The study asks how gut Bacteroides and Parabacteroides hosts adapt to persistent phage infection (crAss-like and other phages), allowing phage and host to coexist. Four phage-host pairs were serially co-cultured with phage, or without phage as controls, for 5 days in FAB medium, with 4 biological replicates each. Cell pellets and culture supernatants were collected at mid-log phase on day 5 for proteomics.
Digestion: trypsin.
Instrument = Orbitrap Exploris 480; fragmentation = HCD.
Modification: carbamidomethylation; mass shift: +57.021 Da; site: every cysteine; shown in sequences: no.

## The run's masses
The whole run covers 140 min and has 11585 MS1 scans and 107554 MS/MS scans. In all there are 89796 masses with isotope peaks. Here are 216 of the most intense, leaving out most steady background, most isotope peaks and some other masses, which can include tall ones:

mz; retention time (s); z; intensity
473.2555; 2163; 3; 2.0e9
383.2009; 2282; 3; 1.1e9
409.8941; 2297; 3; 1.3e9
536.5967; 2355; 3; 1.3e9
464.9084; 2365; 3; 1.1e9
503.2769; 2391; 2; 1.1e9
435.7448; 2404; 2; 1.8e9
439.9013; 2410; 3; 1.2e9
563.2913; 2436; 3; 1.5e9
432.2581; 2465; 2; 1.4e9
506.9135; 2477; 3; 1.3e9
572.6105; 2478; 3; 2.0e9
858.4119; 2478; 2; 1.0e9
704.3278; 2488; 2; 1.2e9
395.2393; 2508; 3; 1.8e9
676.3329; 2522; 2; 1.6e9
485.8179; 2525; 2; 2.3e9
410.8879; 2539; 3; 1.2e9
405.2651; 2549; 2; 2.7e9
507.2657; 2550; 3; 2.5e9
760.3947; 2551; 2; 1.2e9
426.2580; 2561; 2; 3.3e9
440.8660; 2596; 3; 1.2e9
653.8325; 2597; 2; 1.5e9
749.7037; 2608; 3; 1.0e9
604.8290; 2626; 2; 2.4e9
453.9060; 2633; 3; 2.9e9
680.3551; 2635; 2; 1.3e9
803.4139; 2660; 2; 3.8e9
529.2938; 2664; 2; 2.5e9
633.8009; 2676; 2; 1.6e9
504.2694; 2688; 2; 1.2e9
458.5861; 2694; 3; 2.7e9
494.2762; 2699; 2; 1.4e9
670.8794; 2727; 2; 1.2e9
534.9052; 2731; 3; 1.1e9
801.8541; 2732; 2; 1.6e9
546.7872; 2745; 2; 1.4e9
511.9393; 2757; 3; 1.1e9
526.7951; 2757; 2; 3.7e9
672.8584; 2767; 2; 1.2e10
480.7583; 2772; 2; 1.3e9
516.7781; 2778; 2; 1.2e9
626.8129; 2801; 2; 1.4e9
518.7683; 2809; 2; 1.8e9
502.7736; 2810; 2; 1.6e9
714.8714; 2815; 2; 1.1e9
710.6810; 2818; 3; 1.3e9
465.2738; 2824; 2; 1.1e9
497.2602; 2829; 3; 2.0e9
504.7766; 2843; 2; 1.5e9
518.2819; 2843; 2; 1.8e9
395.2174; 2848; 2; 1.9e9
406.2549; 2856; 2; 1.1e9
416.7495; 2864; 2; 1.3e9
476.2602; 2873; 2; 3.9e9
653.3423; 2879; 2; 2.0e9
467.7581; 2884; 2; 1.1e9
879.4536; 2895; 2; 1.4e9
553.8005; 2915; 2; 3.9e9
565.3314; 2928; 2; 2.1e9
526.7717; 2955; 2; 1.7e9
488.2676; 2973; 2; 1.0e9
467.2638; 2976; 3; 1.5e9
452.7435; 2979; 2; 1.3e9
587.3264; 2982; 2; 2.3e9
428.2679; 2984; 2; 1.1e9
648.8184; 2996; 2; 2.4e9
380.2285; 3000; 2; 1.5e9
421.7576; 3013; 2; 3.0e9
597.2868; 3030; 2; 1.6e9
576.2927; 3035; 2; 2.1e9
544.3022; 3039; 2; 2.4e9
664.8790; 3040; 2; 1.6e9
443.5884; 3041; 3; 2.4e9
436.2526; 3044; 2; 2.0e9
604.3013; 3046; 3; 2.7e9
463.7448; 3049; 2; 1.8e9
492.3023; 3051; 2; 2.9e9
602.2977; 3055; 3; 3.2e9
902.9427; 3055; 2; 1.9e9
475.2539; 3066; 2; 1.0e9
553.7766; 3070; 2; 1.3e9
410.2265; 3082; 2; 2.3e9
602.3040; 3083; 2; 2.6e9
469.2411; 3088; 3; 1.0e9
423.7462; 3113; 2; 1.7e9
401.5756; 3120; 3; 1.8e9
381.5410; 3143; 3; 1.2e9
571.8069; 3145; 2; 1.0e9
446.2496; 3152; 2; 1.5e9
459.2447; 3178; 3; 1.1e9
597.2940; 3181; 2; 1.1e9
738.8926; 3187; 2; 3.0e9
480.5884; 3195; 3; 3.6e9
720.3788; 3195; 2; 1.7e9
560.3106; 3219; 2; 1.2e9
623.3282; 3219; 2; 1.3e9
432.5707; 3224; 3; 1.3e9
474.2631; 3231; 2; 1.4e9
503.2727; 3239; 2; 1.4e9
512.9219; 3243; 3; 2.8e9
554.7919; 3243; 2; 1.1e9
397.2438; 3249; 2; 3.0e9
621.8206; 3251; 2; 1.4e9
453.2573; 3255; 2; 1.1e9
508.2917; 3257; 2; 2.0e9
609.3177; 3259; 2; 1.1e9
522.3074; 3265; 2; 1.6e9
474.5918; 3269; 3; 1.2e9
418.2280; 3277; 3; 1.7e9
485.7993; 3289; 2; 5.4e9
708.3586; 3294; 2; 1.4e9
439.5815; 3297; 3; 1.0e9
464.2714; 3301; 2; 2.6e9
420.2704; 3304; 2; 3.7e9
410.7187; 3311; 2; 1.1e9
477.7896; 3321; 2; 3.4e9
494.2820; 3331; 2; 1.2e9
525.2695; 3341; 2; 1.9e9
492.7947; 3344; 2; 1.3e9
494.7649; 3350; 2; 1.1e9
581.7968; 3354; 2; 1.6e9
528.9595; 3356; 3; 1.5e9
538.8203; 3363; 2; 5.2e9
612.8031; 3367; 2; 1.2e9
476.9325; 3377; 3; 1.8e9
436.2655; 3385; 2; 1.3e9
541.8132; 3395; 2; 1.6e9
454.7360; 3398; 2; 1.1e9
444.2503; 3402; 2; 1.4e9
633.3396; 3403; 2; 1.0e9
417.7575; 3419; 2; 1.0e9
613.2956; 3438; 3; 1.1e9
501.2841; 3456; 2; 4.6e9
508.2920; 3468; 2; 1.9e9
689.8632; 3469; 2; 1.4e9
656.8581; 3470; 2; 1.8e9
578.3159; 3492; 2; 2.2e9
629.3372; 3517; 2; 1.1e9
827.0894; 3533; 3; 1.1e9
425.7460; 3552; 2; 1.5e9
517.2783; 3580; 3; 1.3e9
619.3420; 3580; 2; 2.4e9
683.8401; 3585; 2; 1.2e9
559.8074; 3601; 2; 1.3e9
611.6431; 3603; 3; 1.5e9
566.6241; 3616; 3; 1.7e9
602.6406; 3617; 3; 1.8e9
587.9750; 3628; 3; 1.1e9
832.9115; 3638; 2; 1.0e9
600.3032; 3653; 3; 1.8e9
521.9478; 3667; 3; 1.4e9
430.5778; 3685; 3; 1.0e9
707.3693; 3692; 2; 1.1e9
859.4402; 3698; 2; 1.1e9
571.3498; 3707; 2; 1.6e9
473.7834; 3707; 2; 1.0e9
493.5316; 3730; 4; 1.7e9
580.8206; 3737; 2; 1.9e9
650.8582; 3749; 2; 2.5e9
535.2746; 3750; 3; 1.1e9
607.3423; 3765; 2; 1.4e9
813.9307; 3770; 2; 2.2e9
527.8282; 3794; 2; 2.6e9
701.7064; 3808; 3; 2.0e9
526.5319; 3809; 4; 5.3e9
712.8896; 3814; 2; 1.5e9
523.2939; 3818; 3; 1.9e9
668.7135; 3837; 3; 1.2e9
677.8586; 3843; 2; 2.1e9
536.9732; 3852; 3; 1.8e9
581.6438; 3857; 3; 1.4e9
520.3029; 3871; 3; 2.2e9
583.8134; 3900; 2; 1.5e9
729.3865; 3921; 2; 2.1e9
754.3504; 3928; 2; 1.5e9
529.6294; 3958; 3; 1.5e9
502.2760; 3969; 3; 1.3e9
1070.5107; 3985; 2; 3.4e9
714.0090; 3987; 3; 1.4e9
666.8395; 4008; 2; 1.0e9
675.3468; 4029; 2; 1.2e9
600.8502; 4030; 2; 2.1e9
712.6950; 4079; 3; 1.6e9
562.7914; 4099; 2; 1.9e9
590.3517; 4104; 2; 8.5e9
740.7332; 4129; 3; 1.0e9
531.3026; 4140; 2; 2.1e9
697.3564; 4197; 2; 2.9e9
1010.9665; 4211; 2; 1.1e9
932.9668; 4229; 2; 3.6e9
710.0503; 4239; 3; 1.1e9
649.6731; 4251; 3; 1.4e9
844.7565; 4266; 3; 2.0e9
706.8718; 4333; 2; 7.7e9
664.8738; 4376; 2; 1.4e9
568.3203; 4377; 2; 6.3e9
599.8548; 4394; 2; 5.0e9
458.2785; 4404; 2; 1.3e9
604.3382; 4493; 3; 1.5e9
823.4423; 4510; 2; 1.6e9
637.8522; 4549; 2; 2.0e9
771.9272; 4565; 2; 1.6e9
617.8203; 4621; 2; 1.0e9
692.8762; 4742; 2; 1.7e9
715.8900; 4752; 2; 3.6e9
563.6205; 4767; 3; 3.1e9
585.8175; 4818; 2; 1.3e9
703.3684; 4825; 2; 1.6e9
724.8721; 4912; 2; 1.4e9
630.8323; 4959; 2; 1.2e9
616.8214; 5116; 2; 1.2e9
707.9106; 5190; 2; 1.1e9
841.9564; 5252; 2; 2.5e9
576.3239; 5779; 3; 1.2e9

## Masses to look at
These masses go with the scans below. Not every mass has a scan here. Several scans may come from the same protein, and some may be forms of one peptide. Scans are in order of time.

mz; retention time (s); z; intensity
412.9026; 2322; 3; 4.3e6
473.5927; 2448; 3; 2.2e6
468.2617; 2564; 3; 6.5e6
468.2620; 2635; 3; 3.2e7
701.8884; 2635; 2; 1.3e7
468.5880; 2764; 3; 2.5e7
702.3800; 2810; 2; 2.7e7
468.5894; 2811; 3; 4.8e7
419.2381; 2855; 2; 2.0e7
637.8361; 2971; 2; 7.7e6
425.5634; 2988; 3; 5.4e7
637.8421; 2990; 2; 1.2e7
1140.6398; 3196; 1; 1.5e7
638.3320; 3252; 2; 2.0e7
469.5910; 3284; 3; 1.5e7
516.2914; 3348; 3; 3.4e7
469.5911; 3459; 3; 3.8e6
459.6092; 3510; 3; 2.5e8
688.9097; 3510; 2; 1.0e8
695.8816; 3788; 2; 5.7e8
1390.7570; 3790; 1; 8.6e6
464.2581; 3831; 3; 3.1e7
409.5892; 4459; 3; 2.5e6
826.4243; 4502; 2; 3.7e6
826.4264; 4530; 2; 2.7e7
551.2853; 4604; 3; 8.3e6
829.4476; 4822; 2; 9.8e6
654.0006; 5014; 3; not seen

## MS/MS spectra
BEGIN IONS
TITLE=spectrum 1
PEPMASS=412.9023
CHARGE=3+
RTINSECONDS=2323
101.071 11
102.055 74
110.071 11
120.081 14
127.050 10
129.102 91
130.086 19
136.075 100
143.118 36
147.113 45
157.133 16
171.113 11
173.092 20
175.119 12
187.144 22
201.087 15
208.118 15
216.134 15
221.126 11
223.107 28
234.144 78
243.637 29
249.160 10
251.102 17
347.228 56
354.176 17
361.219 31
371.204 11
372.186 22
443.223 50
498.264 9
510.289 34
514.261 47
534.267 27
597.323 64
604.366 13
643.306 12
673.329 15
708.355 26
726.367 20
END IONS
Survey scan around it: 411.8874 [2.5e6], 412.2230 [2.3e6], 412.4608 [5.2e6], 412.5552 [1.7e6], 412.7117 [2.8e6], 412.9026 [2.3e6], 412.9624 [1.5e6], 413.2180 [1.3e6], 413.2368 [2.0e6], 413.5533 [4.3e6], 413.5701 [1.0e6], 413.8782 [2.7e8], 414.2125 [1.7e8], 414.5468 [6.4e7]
Sequence: DRVYVTDIKK (confidence 0.90)
Protein: Uncharacterized protein (DW712_03655, A0A3E4KXC0, Bacteroides intestinalis)
Annotated peaks: 129.102 -> y(1)-H2O; 130.086 -> y(1)-NH3; 136.075 -> Y immonium; 147.113 -> y(1); 354.176 -> b(3)-NH3; 371.204 -> b(3); 534.267 -> b(4); 604.366 -> y(5)
Likely also present: GDKAAAESYLSK (3+), giving 234.144 -> y(2); 347.228 -> y(3); 372.186 -> b(4); 443.223 -> b(5); 510.289 -> y(4); 514.261 -> b(6); 597.323 -> y(5); 643.306 -> b(7); 726.367 -> y(6)

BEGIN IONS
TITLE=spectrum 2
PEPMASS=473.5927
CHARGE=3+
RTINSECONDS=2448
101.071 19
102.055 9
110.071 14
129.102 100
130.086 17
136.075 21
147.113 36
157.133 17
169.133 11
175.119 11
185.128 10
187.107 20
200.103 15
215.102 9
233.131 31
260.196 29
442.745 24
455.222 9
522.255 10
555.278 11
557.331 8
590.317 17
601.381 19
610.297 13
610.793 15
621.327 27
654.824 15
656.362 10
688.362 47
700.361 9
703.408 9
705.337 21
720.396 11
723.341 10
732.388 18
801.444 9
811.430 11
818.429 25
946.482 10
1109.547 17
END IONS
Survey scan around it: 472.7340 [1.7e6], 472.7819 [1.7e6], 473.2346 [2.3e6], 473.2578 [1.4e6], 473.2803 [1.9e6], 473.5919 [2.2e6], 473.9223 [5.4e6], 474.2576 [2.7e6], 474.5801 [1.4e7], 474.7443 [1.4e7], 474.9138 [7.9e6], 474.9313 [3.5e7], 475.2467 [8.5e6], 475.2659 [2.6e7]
Sequence: KKENGAAVVM(ox)DLK (confidence 0.99)
Protein: Uncharacterized protein (DW712_03655, A0A3E4KXC0, Bacteroides intestinalis)
Annotated peaks: 102.055 -> E immonium; 129.102 -> b(2)(2+); 130.086 -> y(1)-NH3; 147.113 -> y(1); 200.103 -> GAA internal; 260.196 -> y(2); 522.255 -> y(4); 557.331 -> y(5)-CH4SO; 621.327 -> y(5); 720.396 -> y(6)
Likely also present: IAQYQLDDAKEK (3+), giving 185.128 -> b(2); 590.317 -> y(5); 705.337 -> y(6); 818.429 -> y(7); 946.482 -> y(8); 1109.547 -> y(9)

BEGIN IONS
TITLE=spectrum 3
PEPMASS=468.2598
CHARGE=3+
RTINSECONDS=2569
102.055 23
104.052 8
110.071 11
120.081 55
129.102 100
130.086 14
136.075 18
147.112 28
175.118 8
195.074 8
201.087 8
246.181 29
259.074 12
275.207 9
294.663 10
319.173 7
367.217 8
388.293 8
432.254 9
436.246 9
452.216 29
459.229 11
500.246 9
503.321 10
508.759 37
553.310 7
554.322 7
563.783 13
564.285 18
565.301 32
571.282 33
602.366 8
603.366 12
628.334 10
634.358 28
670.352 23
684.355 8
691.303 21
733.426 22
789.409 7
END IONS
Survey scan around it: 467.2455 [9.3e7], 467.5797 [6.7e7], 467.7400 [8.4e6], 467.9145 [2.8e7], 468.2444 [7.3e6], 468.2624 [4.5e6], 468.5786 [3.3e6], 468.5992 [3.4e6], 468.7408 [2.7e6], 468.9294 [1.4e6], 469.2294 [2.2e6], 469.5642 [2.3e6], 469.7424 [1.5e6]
Sequence: KENGAAVVMDLKK (confidence 0.99)
Protein: Uncharacterized protein (DW712_03655, A0A3E4KXC0, Bacteroides intestinalis)
Annotated peaks: 102.055 -> E immonium; 104.052 -> M immonium; 129.102 -> y(1)-H2O; 130.086 -> y(1)-NH3; 147.112 -> y(1); 275.207 -> y(2); 367.217 -> y(6)(2+); 388.293 -> y(3); 459.229 -> VMDL internal; 500.246 -> b(5); 503.321 -> y(4); 571.282 -> b(6); 634.358 -> y(5); 670.352 -> b(7); 733.426 -> y(6)

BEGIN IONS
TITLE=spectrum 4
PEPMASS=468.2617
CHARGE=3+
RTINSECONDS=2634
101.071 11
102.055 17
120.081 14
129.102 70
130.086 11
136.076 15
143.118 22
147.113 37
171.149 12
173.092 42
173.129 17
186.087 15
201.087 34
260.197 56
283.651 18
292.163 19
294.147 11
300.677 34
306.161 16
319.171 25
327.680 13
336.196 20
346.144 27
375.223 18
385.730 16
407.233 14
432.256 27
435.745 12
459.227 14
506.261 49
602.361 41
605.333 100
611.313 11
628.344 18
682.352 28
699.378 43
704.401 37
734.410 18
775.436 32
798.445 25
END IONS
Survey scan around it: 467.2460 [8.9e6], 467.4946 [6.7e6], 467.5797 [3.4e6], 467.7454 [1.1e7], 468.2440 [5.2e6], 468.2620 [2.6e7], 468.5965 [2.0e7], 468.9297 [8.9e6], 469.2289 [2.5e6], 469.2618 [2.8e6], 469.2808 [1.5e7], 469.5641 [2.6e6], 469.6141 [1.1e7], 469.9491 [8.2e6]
Compared with scan 2, the neutral mass is about 15.99 Da lighter. Shared peaks include scan 2's b(2)(2+), y(1) and y(2). Moved by the same mass: scan 2's y(4) to 506.261, y(5) to 605.333, y(6) to 704.401.
Sequence: KKENGAAVVMDLK (confidence 0.99)
Protein: Uncharacterized protein (DW712_03655, A0A3E4KXC0, Bacteroides intestinalis)
Annotated peaks: 102.055 -> E immonium; 129.102 -> b(2)(2+); 130.086 -> y(1)-NH3; 147.113 -> y(1); 260.197 -> y(2); 306.161 -> b(6)-NH3(2+); 346.144 -> VMD internal; 375.223 -> y(3); 459.227 -> VMDL internal; 506.261 -> y(4); 605.333 -> y(5); 611.313 -> b(6)-NH3; 628.344 -> b(6); 682.352 -> b(7)-NH3; 699.378 -> b(7); 704.401 -> y(6); 775.436 -> y(7); 798.445 -> b(8)
Likely also present: AGGM(ox)GLISGR (2+), giving 186.087 -> b(3); 319.171 -> y(3); 432.256 -> y(4); 602.361 -> y(6)

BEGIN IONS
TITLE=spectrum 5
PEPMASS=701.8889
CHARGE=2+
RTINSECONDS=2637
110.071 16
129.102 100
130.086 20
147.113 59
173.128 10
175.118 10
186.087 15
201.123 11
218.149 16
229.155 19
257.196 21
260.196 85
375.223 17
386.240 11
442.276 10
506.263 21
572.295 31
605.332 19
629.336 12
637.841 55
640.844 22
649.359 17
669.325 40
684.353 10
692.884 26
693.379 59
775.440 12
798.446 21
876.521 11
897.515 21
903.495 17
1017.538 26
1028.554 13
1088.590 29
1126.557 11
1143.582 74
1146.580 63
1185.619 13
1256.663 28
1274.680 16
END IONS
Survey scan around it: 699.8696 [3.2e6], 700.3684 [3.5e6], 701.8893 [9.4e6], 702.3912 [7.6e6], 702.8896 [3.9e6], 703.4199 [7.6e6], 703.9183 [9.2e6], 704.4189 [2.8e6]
Same neutral mass as scan 4, at another charge and at about the same time. The peaks in common include that scan's b(8), y(1), y(2), y(3), y(4), y(5) and y(7).
Sequence: KKENGAAVVMDLK (confidence 0.99)
Protein: Uncharacterized protein (DW712_03655, A0A3E4KXC0, Bacteroides intestinalis)
Annotated peaks: 129.102 -> y(1)-H2O; 130.086 -> y(1)-NH3; 147.113 -> y(1); 257.196 -> b(2); 260.196 -> y(2); 375.223 -> y(3); 386.240 -> b(3); 506.263 -> y(4); 572.295 -> b(11)(2+); 605.332 -> y(5); 637.841 -> y(12)(2+); 692.884 -> precursor-H2O(2+); 693.379 -> precursor-NH3(2+); 775.440 -> y(7); 798.446 -> b(8); 897.515 -> b(9); 903.495 -> y(9); 1017.538 -> y(10); 1028.554 -> b(10); 1126.557 -> b(11)-NH3; 1143.582 -> b(11); 1146.580 -> y(11); 1256.663 -> b(12); 1274.680 -> y(12)

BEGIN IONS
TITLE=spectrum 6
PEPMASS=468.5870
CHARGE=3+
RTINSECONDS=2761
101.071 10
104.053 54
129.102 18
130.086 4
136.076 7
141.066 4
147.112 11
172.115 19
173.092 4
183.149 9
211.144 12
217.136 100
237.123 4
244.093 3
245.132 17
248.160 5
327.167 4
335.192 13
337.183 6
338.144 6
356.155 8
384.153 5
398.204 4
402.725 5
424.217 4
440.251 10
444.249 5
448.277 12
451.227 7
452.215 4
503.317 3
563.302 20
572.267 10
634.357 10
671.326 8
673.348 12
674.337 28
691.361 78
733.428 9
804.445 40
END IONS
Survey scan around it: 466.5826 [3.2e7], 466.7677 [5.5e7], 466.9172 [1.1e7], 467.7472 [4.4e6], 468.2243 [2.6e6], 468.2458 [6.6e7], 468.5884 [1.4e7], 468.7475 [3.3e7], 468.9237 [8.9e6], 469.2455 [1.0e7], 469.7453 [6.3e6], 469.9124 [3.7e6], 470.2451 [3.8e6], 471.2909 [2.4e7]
Compared with scan 3, the neutral mass is about 0.98 Da heavier. Recurring here: scan 3's y(1), y(4), y(5) and y(6). Shifted by that mass: scan 3's b(6) to 572.267.
Sequence: KEN(deam)GAAVVMDLKK (confidence 0.70); or something else (confidence 0.30)
Protein: Uncharacterized protein (DW712_03655, A0A3E4KXC0, Bacteroides intestinalis), if the peptide is right
Annotated peaks: 104.053 -> M immonium; 129.102 -> y(1)-H2O; 130.086 -> y(1)-NH3; 147.112 -> y(1); 244.093 -> N(deam)GA internal; 327.167 -> b(7)-H2O(2+); 451.227 -> b(9)(2+); 503.317 -> y(4); 572.267 -> b(6); 634.357 -> y(5); 733.428 -> y(6)

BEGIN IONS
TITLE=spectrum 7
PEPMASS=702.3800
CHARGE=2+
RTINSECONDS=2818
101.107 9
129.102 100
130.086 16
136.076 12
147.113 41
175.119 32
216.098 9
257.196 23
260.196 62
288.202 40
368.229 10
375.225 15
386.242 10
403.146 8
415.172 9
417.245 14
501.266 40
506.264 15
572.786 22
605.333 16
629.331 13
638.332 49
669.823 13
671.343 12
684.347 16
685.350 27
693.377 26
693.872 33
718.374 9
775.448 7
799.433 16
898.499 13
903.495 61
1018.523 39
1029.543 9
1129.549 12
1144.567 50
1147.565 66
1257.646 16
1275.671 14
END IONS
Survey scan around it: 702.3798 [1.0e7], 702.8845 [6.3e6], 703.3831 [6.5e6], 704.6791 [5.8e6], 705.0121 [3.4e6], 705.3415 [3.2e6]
Compared with scan 4, this peptide measures about 0.98 Da heavier. The peaks in common include scan 4's y(1), y(2), y(3), y(4), y(5) and y(7). Moved by the same mass: scan 4's b(6) to 629.331, b(8) to 799.433.
Sequence: KKEN(deam)GAAVVMDLK (confidence 0.99)
Protein: Uncharacterized protein (DW712_03655, A0A3E4KXC0, Bacteroides intestinalis)
Annotated peaks: 101.107 -> a(1); 129.102 -> y(1)-H2O; 130.086 -> y(1)-NH3; 147.113 -> y(1); 257.196 -> b(2); 260.196 -> y(2); 368.229 -> b(3)-H2O; 375.225 -> y(3); 386.242 -> b(3); 501.266 -> b(4); 506.264 -> y(4); 572.786 -> b(11)(2+); 605.333 -> y(5); 629.331 -> b(6); 638.332 -> y(12)(2+); 693.377 -> precursor-H2O(2+); 693.872 -> precursor-NH3(2+); 775.448 -> y(7); 799.433 -> b(8); 898.499 -> b(9); 903.495 -> y(9); 1018.523 -> y(10); 1029.543 -> b(10); 1129.549 -> y(11)-H2O; 1144.567 -> b(11); 1147.565 -> y(11); 1257.646 -> b(12); 1275.671 -> y(12)

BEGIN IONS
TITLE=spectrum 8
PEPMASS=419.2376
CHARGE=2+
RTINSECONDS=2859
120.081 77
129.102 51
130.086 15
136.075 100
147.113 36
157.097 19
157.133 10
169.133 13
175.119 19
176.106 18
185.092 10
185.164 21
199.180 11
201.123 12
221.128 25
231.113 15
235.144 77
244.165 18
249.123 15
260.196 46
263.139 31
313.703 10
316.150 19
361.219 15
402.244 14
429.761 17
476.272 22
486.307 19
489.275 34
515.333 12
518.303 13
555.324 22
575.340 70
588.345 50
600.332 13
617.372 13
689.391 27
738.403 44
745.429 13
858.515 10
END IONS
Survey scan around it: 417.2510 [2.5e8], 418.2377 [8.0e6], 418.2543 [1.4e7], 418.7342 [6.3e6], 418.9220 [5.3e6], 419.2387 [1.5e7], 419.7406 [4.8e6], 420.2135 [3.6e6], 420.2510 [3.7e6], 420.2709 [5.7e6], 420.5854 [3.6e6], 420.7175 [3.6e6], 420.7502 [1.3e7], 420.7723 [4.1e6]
Sequence: VYVTDIK (confidence 0.95)
Protein: Uncharacterized protein (DW712_03655, A0A3E4KXC0, Bacteroides intestinalis)
Annotated peaks: 129.102 -> y(1)-H2O; 130.086 -> y(1)-NH3; 136.075 -> Y immonium; 147.113 -> y(1); 201.123 -> VT internal; 235.144 -> a(2); 260.196 -> y(2); 263.139 -> b(2); 316.150 -> VTD internal; 476.272 -> y(4); 575.340 -> y(5); 738.403 -> y(6)
Likely also present: SPVILQVSKGAR (3+), giving 175.119 -> y(1); 185.092 -> b(2); 518.303 -> y(5); 617.372 -> y(6); 745.429 -> y(7); 858.515 -> y(8)

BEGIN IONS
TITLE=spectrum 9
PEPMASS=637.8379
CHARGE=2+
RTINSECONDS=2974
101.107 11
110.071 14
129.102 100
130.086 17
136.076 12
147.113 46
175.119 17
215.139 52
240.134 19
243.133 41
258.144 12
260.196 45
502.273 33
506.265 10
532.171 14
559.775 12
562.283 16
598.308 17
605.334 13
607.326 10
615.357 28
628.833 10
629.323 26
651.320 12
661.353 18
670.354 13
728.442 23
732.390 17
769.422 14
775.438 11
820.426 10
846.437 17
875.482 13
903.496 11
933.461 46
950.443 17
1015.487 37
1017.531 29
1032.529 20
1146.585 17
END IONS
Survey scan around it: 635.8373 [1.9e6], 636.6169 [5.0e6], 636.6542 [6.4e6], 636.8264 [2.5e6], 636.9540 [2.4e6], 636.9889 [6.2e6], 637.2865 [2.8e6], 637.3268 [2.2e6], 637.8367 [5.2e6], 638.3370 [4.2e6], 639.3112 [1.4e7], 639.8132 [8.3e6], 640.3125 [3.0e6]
Relative to scan 3, this peptide measures about 128.10 Da lighter. Recurring here: that scan's b(7) and y(1). Moved by the same mass: scan 3's y(3) to 260.196 (y(2) here), y(5) to 506.265 (y(4) here), y(6) to 605.334 (y(5) here).
Sequence: KENGAAVVMDLK (confidence 0.90)
Protein: Uncharacterized protein (DW712_03655, A0A3E4KXC0, Bacteroides intestinalis)
Annotated peaks: 101.107 -> a(1); 129.102 -> y(1)-H2O; 130.086 -> y(1)-NH3; 147.113 -> y(1); 240.134 -> b(2)-H2O; 258.144 -> b(2); 260.196 -> y(2); 506.265 -> y(4); 605.334 -> y(5); 628.833 -> precursor-H2O(2+); 629.323 -> precursor-NH3(2+); 670.354 -> b(7); 769.422 -> b(8); 775.438 -> y(7); 903.496 -> y(9); 1015.487 -> b(10); 1017.531 -> y(10); 1146.585 -> y(11)
Likely also present: ELVSNAVDATQK (2+), giving 243.133 -> b(2); 562.283 -> y(5); 661.353 -> y(6); 732.390 -> y(7); 846.437 -> y(8); 933.461 -> y(9); 1032.529 -> y(10)

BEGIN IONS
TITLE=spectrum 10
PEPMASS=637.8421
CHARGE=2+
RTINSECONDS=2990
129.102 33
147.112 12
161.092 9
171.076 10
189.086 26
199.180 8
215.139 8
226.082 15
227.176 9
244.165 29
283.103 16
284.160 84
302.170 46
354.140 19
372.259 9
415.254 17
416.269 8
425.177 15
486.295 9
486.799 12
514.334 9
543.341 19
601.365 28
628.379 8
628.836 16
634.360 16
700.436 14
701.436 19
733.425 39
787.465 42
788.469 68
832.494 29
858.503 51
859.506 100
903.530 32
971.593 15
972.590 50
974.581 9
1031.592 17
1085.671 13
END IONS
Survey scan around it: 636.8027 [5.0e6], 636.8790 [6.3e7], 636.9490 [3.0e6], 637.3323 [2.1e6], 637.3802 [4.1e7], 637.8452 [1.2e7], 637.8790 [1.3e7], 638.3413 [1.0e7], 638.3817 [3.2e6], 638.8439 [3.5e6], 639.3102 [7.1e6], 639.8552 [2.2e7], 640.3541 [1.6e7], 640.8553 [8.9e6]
Compared with scan 3, this peptide measures about 128.09 Da lighter. Recurring here: that scan's y(1), y(5) and y(6).
Sequence: ENGAAVVMDLKK (confidence 0.99)
Protein: Uncharacterized protein (DW712_03655, A0A3E4KXC0, Bacteroides intestinalis)
Annotated peaks: 129.102 -> y(1)-H2O; 147.112 -> y(1); 226.082 -> b(2)-H2O; 283.103 -> b(3)-H2O; 354.140 -> b(4)-H2O; 425.177 -> b(5)-H2O; 486.295 -> y(4)-NH3; 628.836 -> precursor-H2O(2+); 634.360 -> y(5); 733.425 -> y(6); 832.494 -> y(7); 903.530 -> y(8); 1031.592 -> y(10)

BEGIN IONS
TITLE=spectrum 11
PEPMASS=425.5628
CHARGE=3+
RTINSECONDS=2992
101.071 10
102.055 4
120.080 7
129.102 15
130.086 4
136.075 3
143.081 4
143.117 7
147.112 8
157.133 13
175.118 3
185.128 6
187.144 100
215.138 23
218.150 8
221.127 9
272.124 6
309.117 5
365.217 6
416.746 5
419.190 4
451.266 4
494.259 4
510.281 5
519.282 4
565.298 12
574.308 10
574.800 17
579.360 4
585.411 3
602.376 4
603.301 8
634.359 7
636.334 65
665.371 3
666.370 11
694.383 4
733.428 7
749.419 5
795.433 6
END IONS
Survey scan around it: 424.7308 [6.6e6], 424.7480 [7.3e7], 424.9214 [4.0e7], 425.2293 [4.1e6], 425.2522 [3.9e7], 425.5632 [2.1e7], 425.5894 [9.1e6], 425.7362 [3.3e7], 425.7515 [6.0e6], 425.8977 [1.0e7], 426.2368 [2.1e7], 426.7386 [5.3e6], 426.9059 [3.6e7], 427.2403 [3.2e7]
Same neutral mass as scan 10, in a different charge state and at about the same time. Recurring here: that scan's y(1), y(5) and y(6).
Sequence: ENGAAVVMDLKK (confidence 0.90)
Protein: Uncharacterized protein (DW712_03655, A0A3E4KXC0, Bacteroides intestinalis)
Annotated peaks: 102.055 -> a(1); 129.102 -> y(1)-H2O; 130.086 -> y(1)-NH3; 147.112 -> y(1); 416.746 -> y(7)(2+); 634.359 -> y(5); 733.428 -> y(6)

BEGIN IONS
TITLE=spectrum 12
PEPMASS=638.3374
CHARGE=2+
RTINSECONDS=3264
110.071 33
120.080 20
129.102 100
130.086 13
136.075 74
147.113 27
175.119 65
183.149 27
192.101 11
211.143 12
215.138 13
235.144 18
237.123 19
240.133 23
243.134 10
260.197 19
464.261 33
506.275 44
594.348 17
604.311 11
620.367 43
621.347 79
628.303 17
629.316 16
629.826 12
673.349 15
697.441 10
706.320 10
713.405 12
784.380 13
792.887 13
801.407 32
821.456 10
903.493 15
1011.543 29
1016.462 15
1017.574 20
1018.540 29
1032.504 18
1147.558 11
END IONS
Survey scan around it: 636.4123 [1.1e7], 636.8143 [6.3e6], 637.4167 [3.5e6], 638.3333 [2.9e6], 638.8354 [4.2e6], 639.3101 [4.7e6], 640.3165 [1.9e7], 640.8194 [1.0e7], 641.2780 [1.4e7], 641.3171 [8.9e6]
Against scan 9, this peptide measures about 1.00 Da heavier. The peaks in common include that scan's y(1), y(2) and y(9). Moved by the same mass: that scan's y(10) to 1018.540.
Sequence: KEN(deam)GAAVVMDLK (confidence 0.80); or something else (confidence 0.20)
Protein: Uncharacterized protein (DW712_03655, A0A3E4KXC0, Bacteroides intestinalis), if the peptide is right
Annotated peaks: 129.102 -> y(1)-H2O; 130.086 -> y(1)-NH3; 147.113 -> y(1); 240.133 -> b(2)-H2O; 260.197 -> y(2); 629.826 -> precursor-NH3(2+); 903.493 -> y(9); 1016.462 -> b(10); 1018.540 -> y(10); 1147.558 -> y(11)

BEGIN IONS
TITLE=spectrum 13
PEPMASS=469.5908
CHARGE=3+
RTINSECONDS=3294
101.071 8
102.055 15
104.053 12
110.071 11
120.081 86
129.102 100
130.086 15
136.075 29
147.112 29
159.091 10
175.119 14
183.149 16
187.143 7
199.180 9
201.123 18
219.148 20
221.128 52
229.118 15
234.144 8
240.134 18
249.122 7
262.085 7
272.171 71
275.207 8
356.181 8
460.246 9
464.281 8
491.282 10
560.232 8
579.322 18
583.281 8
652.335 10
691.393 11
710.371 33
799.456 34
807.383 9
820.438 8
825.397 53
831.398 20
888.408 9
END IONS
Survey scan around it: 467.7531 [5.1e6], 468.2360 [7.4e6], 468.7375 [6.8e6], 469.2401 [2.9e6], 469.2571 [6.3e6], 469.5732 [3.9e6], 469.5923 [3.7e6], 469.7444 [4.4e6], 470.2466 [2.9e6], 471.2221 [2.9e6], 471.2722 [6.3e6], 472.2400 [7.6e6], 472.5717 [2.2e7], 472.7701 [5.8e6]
Sequence: NM(ox)LIVESLTDKK (confidence 0.90)
Protein: Uncharacterized protein (DW712_03655, A0A3E4KXC0, Bacteroides intestinalis)
Annotated peaks: 102.055 -> E immonium; 104.053 -> M immonium; 129.102 -> y(1)-H2O; 130.086 -> y(1)-NH3; 147.112 -> y(1); 262.085 -> b(2); 275.207 -> y(2); 491.282 -> y(4); 691.393 -> y(6); 820.438 -> y(7)

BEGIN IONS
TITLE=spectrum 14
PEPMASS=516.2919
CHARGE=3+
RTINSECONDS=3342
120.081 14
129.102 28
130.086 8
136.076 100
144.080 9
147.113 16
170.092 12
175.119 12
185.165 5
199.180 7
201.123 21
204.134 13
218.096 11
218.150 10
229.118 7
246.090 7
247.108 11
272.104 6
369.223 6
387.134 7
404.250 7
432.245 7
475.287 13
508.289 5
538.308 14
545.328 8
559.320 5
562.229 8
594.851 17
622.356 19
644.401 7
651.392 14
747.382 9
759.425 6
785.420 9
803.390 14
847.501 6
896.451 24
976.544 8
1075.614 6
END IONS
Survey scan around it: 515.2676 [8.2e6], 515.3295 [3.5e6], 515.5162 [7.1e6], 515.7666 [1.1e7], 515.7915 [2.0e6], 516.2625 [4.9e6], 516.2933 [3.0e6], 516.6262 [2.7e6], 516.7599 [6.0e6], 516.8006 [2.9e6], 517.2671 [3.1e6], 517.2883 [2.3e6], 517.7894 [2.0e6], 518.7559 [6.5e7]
Sequence: NMLIVESLTDKKR (confidence 0.99)
Protein: Uncharacterized protein (DW712_03655, A0A3E4KXC0, Bacteroides intestinalis)
Annotated peaks: 175.119 -> y(1); 218.096 -> a(2); 246.090 -> b(2); 538.308 -> y(9)(2+); 594.851 -> y(10)(2+); 651.392 -> y(11)(2+); 847.501 -> y(7); 976.544 -> y(8); 1075.614 -> y(9)

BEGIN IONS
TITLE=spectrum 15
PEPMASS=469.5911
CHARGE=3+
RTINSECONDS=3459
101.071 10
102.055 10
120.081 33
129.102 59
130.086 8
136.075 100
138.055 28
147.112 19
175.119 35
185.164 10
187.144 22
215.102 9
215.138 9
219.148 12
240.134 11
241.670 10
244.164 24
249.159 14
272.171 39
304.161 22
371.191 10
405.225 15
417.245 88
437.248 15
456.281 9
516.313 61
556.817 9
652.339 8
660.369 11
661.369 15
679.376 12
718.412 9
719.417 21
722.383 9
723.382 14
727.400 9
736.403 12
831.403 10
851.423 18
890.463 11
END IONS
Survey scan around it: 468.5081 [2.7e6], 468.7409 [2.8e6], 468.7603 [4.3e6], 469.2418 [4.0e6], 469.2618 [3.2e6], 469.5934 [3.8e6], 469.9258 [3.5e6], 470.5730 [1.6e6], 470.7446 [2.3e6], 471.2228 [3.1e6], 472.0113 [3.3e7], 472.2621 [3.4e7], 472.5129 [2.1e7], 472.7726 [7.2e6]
Sequence: NM(ox)LIVESLTDKK (confidence 0.60); or something else (confidence 0.40)
Protein: Uncharacterized protein (DW712_03655, A0A3E4KXC0, Bacteroides intestinalis), if the peptide is right
Annotated peaks: 102.055 -> E immonium; 129.102 -> y(1)-H2O; 130.086 -> y(1)-NH3; 147.112 -> y(1)

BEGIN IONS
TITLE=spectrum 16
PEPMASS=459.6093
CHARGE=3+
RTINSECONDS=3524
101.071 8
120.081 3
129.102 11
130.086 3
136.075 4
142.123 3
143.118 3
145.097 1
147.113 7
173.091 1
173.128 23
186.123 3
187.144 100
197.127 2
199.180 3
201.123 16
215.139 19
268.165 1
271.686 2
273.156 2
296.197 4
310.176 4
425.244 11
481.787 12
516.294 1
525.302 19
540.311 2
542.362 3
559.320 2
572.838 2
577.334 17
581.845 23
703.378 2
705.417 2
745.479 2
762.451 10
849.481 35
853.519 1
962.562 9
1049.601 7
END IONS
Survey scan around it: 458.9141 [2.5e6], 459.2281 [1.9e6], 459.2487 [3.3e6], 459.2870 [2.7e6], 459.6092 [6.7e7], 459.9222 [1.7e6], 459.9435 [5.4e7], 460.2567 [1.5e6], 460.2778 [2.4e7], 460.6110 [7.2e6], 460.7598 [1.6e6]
Sequence: TILSISGKPGLYK (confidence 0.99)
Protein: Uncharacterized protein (DW712_03655, A0A3E4KXC0, Bacteroides intestinalis)
Annotated peaks: 129.102 -> y(1)-H2O; 130.086 -> y(1)-NH3; 136.075 -> Y immonium; 147.113 -> y(1); 173.128 -> LS-CO internal; 186.123 -> GK internal; 187.144 -> a(2); 197.127 -> b(2)-H2O; 201.123 -> LS internal; 215.139 -> b(2); 268.165 -> PGL internal; 273.156 -> SGK internal; 310.176 -> y(2); 425.244 -> y(8)(2+); 481.787 -> y(9)(2+); 516.294 -> y(10)-H2O(2+); 525.302 -> y(10)(2+); 572.838 -> y(11)-H2O(2+); 577.334 -> y(5); 581.845 -> y(11)(2+); 762.451 -> y(7); 849.481 -> y(8); 962.562 -> y(9); 1049.601 -> y(10)

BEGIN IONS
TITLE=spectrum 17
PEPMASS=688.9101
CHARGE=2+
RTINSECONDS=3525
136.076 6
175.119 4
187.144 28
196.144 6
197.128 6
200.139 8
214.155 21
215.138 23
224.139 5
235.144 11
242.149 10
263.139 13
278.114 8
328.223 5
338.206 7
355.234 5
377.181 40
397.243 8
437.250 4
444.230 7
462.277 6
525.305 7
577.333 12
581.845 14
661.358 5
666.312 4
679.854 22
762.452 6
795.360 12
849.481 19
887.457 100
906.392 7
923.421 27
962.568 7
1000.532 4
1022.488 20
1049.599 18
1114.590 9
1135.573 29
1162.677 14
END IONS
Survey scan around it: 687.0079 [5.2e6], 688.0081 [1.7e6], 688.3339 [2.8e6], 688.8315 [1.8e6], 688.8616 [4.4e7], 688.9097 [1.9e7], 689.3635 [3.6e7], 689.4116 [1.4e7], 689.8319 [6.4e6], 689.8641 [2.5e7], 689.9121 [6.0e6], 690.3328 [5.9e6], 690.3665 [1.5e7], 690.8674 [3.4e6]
Same neutral mass as scan 16, at another charge and at about the same time. The peaks in common include scan 16's b(2), y(5), y(7), y(8), y(9), y(10), y(10)(2+) and y(11)(2+).
Sequence: TILSISGKPGLYK (confidence 0.99)
Protein: Uncharacterized protein (DW712_03655, A0A3E4KXC0, Bacteroides intestinalis)
Annotated peaks: 136.076 -> Y immonium; 187.144 -> a(2); 197.128 -> b(2)-H2O; 215.138 -> b(2); 328.223 -> b(3); 397.243 -> b(4)-H2O; 525.305 -> y(10)(2+); 577.333 -> y(5); 581.845 -> y(11)(2+); 762.452 -> y(7); 849.481 -> y(8); 962.568 -> y(9); 1049.599 -> y(10); 1162.677 -> y(11)
Likely also present: QILVQENDYVR (2+), giving 175.119 -> y(1); 242.149 -> b(2); 355.234 -> b(3); 437.250 -> y(3); 795.360 -> y(6); 923.421 -> y(7); 1022.488 -> y(8); 1135.573 -> y(9)

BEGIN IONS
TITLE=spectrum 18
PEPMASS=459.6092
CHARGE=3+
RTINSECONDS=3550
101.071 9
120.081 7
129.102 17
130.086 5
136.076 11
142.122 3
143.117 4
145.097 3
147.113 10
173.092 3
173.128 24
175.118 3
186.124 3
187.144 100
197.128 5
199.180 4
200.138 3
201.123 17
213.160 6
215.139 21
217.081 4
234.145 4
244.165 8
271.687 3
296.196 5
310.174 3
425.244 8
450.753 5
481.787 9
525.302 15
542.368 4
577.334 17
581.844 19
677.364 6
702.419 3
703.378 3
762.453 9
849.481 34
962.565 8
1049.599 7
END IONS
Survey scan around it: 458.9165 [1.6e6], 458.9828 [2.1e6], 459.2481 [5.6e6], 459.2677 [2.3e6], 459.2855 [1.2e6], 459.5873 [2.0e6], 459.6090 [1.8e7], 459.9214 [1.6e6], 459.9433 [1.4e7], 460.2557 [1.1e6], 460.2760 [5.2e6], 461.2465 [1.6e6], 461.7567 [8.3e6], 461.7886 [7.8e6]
Same neutral mass as scan 17, at another charge and at about the same time. Shared peaks include scan 17's b(2), y(5), y(7), y(8), y(9), y(10), y(10)(2+) and y(11)(2+).
Sequence: TILSISGKPGLYK (confidence 0.99)
Protein: Uncharacterized protein (DW712_03655, A0A3E4KXC0, Bacteroides intestinalis)
Annotated peaks: 129.102 -> y(1)-H2O; 130.086 -> y(1)-NH3; 136.076 -> Y immonium; 147.113 -> y(1); 173.128 -> LS-CO internal; 186.124 -> GK internal; 187.144 -> a(2); 197.128 -> b(2)-H2O; 201.123 -> LS internal; 215.139 -> b(2); 310.174 -> y(2); 425.244 -> y(8)(2+); 481.787 -> y(9)(2+); 525.302 -> y(10)(2+); 577.334 -> y(5); 581.844 -> y(11)(2+); 762.453 -> y(7); 849.481 -> y(8); 962.565 -> y(9); 1049.599 -> y(10)

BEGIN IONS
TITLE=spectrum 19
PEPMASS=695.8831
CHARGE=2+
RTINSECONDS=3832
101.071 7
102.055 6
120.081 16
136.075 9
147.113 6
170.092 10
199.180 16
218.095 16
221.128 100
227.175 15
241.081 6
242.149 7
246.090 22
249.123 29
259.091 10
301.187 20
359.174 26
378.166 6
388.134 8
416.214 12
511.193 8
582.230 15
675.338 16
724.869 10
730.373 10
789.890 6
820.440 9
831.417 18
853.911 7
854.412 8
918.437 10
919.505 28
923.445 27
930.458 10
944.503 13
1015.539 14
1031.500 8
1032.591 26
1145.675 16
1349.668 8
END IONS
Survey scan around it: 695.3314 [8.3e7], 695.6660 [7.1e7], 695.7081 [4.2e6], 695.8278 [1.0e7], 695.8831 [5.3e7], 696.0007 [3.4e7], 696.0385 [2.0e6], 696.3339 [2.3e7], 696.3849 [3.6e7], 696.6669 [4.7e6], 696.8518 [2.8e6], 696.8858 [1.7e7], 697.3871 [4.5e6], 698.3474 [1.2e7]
Compared with scan 13, the neutral mass is about 16.00 Da lighter. Shared peaks include scan 13's y(1) and y(7). Moved by the same mass: that scan's b(2) to 246.090.
Sequence: NMLIVESLTDKK (confidence 0.90)
Protein: Uncharacterized protein (DW712_03655, A0A3E4KXC0, Bacteroides intestinalis)
Annotated peaks: 102.055 -> E immonium; 147.113 -> y(1); 218.095 -> a(2); 246.090 -> b(2); 359.174 -> b(3); 820.440 -> y(7); 919.505 -> y(8); 1032.591 -> y(9); 1145.675 -> y(10)

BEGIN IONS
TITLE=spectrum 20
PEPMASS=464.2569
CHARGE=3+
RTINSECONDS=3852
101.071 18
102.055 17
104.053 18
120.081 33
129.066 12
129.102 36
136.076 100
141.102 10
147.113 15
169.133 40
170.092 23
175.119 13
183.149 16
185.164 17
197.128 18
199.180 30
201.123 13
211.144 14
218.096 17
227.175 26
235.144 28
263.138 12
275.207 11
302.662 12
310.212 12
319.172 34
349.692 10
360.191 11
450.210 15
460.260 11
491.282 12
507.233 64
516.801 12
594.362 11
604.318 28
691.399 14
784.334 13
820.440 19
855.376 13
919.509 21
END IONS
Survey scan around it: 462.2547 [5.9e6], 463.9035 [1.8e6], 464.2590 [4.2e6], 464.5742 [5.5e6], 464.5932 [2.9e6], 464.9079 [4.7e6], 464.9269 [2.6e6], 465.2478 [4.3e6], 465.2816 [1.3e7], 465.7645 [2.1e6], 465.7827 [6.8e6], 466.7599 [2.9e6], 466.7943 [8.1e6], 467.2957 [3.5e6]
Same neutral mass as scan 19, at another charge and at about the same time. Recurring here: that scan's y(1), y(7) and y(8).
Sequence: NMLIVESLTDKK (confidence 0.99)
Protein: Uncharacterized protein (DW712_03655, A0A3E4KXC0, Bacteroides intestinalis)
Annotated peaks: 102.055 -> E immonium; 104.053 -> M immonium; 129.102 -> y(1)-H2O; 147.113 -> y(1); 218.096 -> a(2); 275.207 -> y(2); 460.260 -> y(8)(2+); 491.282 -> y(4); 516.801 -> y(9)(2+); 691.399 -> y(6); 820.440 -> y(7); 919.509 -> y(8)
Likely also present: GAPIVVAGGYGMGSR (3+), giving 129.066 -> b(2); 175.119 -> y(1); 319.172 -> y(3); 450.210 -> y(4); 507.233 -> y(5); 855.376 -> y(9)

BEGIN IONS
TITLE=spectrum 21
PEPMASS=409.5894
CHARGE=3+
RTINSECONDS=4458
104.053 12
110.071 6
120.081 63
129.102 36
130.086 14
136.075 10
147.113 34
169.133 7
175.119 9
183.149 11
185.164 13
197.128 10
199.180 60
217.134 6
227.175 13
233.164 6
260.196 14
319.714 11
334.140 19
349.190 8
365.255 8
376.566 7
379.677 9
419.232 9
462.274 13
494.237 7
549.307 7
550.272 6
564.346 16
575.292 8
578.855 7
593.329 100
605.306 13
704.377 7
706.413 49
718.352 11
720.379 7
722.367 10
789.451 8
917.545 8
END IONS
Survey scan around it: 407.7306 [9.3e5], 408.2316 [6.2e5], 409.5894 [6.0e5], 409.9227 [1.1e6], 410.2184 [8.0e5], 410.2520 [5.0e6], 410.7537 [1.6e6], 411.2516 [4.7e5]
Sequence: VPLKDVLLAMK (confidence 0.99)
Protein: Uncharacterized protein (DW712_03655, A0A3E4KXC0, Bacteroides intestinalis)
Annotated peaks: 104.053 -> M immonium; 129.102 -> y(1)-H2O; 130.086 -> y(1)-NH3; 147.113 -> y(1); 169.133 -> a(2); 197.128 -> b(2); 349.190 -> y(3); 376.566 -> y(10)(3+); 462.274 -> y(4); 564.346 -> y(10)(2+); 789.451 -> y(7); 917.545 -> y(8)

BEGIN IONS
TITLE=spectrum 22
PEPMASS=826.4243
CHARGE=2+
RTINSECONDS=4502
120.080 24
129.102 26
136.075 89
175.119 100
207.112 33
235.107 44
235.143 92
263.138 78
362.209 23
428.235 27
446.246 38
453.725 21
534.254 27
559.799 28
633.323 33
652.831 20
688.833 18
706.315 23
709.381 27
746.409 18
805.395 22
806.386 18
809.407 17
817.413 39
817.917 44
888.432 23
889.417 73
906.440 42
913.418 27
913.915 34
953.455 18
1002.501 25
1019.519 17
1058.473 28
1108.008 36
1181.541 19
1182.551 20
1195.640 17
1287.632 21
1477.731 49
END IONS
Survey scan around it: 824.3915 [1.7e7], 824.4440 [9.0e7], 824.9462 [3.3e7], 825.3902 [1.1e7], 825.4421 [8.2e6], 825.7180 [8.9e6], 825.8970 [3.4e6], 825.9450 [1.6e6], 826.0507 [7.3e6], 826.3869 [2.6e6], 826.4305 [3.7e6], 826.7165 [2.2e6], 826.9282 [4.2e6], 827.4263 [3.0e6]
Sequence: AYLGEVLPTFDRDR (confidence 0.99)
Protein: Uncharacterized protein (DW712_03655, A0A3E4KXC0, Bacteroides intestinalis)
Annotated peaks: 120.080 -> F immonium; 136.075 -> Y immonium; 175.119 -> y(1); 207.112 -> a(2); 235.107 -> b(2); 428.235 -> y(3)-H2O; 446.246 -> y(3); 453.725 -> y(7)(2+); 534.254 -> b(5); 559.799 -> y(9)(2+); 633.323 -> b(6); 652.831 -> y(11)(2+); 709.381 -> y(12)(2+); 746.409 -> b(7); 817.413 -> precursor-H2O(2+); 817.917 -> precursor-NH3(2+); 888.432 -> y(7)-H2O; 889.417 -> y(7)-NH3; 906.440 -> y(7); 1002.501 -> y(8)-NH3; 1019.519 -> y(8); 1287.632 -> y(11)-NH3; 1477.731 -> b(13)

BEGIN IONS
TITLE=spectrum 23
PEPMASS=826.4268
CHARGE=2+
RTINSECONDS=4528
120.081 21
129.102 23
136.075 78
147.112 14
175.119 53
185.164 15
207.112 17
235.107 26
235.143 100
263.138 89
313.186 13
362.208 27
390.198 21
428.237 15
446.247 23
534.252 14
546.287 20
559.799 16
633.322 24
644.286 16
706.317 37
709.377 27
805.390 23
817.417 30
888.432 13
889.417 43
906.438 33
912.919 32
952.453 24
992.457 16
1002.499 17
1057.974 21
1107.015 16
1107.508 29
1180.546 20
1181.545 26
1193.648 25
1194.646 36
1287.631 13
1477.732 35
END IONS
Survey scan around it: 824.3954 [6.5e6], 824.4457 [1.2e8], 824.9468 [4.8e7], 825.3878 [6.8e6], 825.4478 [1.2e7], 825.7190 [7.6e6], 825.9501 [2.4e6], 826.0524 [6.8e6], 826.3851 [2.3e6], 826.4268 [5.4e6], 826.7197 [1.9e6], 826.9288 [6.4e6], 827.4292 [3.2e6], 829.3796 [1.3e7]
Same precursor as scan 22 and at about the same time. Recurring here: that scan's b(5), b(6), b(13), y(1), y(3), y(7), y(9)(2+) and y(12)(2+).
Sequence: AYLGEVLPTFDRDR (confidence 0.90)
Protein: Uncharacterized protein (DW712_03655, A0A3E4KXC0, Bacteroides intestinalis)
Annotated peaks: 120.081 -> F immonium; 136.075 -> Y immonium; 175.119 -> y(1); 207.112 -> a(2); 235.107 -> b(2); 428.237 -> y(3)-H2O; 446.247 -> y(3); 534.252 -> b(5); 559.799 -> y(9)(2+); 633.322 -> b(6); 709.377 -> y(12)(2+); 817.417 -> precursor-H2O(2+); 888.432 -> y(7)-H2O; 889.417 -> y(7)-NH3; 906.438 -> y(7); 1002.499 -> y(8)-NH3; 1287.631 -> y(11)-NH3; 1477.732 -> b(13)
Likely also present: YVVMSAPSKDDTPMFVCGVNEK (3+), giving 147.112 -> y(1); 263.138 -> b(2); 362.208 -> b(3); 390.198 -> y(3); 546.287 -> y(5); 706.317 -> y(6); 805.390 -> y(7); 952.453 -> y(8); 1180.546 -> y(10)

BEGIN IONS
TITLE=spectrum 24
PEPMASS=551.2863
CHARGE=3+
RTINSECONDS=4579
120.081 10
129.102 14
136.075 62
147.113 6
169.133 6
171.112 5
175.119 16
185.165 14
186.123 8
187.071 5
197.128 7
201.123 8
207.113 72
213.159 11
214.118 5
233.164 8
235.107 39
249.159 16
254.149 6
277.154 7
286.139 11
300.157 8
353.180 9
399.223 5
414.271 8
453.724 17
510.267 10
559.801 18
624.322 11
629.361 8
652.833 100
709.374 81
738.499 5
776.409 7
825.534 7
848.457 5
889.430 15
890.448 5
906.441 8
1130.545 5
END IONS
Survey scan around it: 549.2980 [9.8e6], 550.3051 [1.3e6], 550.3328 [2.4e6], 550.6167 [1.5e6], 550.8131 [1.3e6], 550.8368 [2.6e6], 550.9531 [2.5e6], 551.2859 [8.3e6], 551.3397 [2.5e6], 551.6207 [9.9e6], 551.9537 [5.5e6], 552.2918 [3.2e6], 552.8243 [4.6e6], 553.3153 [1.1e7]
Same neutral mass as scan 23, in a different charge state. The peaks in common include scan 23's b(2), y(1), y(7), y(9)(2+) and y(12)(2+).
Sequence: AYLGEVLPTFDRDR (confidence 0.99)
Protein: Uncharacterized protein (DW712_03655, A0A3E4KXC0, Bacteroides intestinalis)
Annotated peaks: 120.081 -> F immonium; 136.075 -> Y immonium; 171.112 -> LG internal; 175.119 -> y(1); 185.165 -> VL-CO internal; 187.071 -> GE internal; 207.113 -> a(2); 213.159 -> VL internal; 235.107 -> b(2); 249.159 -> YL-CO internal; 277.154 -> YL internal; 286.139 -> GEV internal; 300.157 -> LGE internal; 399.223 -> LGEV internal; 453.724 -> y(7)(2+); 510.267 -> y(8)(2+); 559.801 -> y(9)(2+); 624.322 -> y(10)(2+); 652.833 -> y(11)(2+); 709.374 -> y(12)(2+); 906.441 -> y(7)

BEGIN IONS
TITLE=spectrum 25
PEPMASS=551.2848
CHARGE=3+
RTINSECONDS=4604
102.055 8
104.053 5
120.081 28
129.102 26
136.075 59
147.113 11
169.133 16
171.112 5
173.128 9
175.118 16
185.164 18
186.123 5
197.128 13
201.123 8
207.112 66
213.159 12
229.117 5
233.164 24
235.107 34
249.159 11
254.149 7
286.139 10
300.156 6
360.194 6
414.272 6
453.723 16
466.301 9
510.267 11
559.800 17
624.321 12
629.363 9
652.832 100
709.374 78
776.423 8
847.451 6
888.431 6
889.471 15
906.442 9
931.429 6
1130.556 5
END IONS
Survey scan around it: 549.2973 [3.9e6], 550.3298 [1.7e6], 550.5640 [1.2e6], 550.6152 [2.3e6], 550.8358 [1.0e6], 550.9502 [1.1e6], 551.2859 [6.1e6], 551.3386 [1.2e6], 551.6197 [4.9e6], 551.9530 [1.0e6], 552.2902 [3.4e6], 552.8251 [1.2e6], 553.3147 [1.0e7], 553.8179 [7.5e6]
The same neutral mass as scan 22, at another charge, but 2 min later. Recurring here: that scan's b(2), y(1), y(7), y(7)(2+), y(9)(2+), y(11)(2+) and y(12)(2+).
Sequence: AYLGEVLPTFDRDR (confidence 0.99)
Protein: Uncharacterized protein (DW712_03655, A0A3E4KXC0, Bacteroides intestinalis)
Annotated peaks: 102.055 -> E immonium; 120.081 -> F immonium; 136.075 -> Y immonium; 171.112 -> LG internal; 175.118 -> y(1); 185.164 -> VL-CO internal; 201.123 -> EV-CO internal; 207.112 -> a(2); 213.159 -> VL internal; 229.117 -> EV internal; 235.107 -> b(2); 286.139 -> GEV internal; 300.156 -> LGE internal; 453.723 -> y(7)(2+); 510.267 -> y(8)(2+); 559.800 -> y(9)(2+); 624.321 -> y(10)(2+); 652.832 -> y(11)(2+); 709.374 -> y(12)(2+); 888.431 -> y(7)-H2O; 906.442 -> y(7)

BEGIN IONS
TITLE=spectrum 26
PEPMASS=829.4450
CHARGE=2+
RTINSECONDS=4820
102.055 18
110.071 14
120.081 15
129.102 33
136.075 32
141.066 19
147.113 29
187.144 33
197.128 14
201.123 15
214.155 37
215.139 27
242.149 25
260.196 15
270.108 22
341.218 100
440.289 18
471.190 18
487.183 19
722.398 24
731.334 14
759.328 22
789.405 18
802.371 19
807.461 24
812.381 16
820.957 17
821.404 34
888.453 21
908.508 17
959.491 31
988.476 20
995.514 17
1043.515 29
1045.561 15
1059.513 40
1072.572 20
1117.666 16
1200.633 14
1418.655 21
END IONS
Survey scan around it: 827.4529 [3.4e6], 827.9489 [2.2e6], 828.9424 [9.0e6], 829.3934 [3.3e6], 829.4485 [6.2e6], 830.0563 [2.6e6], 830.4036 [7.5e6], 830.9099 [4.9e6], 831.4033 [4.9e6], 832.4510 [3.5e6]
Sequence: no peptide assigned

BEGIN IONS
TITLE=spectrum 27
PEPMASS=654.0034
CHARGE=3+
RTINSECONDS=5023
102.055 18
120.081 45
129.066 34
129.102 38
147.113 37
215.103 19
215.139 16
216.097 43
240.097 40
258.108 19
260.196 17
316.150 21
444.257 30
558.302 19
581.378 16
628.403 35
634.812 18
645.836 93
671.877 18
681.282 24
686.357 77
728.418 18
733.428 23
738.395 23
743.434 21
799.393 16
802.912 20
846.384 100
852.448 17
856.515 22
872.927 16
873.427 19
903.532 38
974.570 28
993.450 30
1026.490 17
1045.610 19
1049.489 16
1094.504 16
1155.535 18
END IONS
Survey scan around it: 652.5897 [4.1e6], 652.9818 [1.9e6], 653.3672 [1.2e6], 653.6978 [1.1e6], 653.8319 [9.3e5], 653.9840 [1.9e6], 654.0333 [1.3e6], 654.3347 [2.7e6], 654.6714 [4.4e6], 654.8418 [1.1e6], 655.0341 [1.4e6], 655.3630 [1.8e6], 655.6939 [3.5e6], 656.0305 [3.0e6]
Sequence: no peptide assigned

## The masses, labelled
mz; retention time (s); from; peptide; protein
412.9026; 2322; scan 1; DRVYVTDIKK; Uncharacterized protein (A0A3E4KXC0)
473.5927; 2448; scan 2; KKENGAAVVM(ox)DLK; Uncharacterized protein (A0A3E4KXC0)
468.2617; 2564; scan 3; KENGAAVVMDLKK; Uncharacterized protein (A0A3E4KXC0)
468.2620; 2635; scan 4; KKENGAAVVMDLK; Uncharacterized protein (A0A3E4KXC0)
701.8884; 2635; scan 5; KKENGAAVVMDLK; Uncharacterized protein (A0A3E4KXC0)
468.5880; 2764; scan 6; KEN(deam)GAAVVMDLKK (uncertain); Uncharacterized protein (A0A3E4KXC0), if the peptide is right
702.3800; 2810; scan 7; KKEN(deam)GAAVVMDLK; Uncharacterized protein (A0A3E4KXC0)
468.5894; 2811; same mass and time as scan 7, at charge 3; KKEN(deam)GAAVVMDLK; Uncharacterized protein (A0A3E4KXC0)
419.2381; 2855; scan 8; VYVTDIK; Uncharacterized protein (A0A3E4KXC0)
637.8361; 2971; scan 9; KENGAAVVMDLK; Uncharacterized protein (A0A3E4KXC0)
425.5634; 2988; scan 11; ENGAAVVMDLKK; Uncharacterized protein (A0A3E4KXC0)
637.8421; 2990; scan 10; ENGAAVVMDLKK; Uncharacterized protein (A0A3E4KXC0)
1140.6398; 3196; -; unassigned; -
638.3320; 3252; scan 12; KEN(deam)GAAVVMDLK (uncertain); Uncharacterized protein (A0A3E4KXC0), if the peptide is right
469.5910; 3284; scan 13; NM(ox)LIVESLTDKK; Uncharacterized protein (A0A3E4KXC0)
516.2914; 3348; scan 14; NMLIVESLTDKKR; Uncharacterized protein (A0A3E4KXC0)
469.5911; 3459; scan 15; NM(ox)LIVESLTDKK (uncertain); Uncharacterized protein (A0A3E4KXC0), if the peptide is right
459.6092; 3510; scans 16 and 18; TILSISGKPGLYK; Uncharacterized protein (A0A3E4KXC0)
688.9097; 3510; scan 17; TILSISGKPGLYK; Uncharacterized protein (A0A3E4KXC0)
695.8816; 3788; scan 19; NMLIVESLTDKK; Uncharacterized protein (A0A3E4KXC0)
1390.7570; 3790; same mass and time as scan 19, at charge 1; NMLIVESLTDKK; Uncharacterized protein (A0A3E4KXC0)
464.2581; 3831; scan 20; NMLIVESLTDKK; Uncharacterized protein (A0A3E4KXC0)
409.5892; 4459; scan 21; VPLKDVLLAMK; Uncharacterized protein (A0A3E4KXC0)
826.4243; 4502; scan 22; AYLGEVLPTFDRDR; Uncharacterized protein (A0A3E4KXC0)
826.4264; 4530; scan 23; AYLGEVLPTFDRDR; Uncharacterized protein (A0A3E4KXC0)
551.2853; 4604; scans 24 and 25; AYLGEVLPTFDRDR; Uncharacterized protein (A0A3E4KXC0)
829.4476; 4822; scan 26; unassigned; -
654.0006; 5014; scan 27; unassigned; -

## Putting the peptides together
- Scans 1, 2, 3, 4, 5, 7, 8, 9, 10, 11, 13, 14, 16, 17, 18, 19, 20, 21, 22, 23, 24 and 25: 11 peptides of Uncharacterized protein (DW712_03655, A0A3E4KXC0, Bacteroides intestinalis). These scans cover residues 4-16, 23-35, 59-83 and 91-112 of its 143 residues. Scans 6, 12 and 15 may belong here too.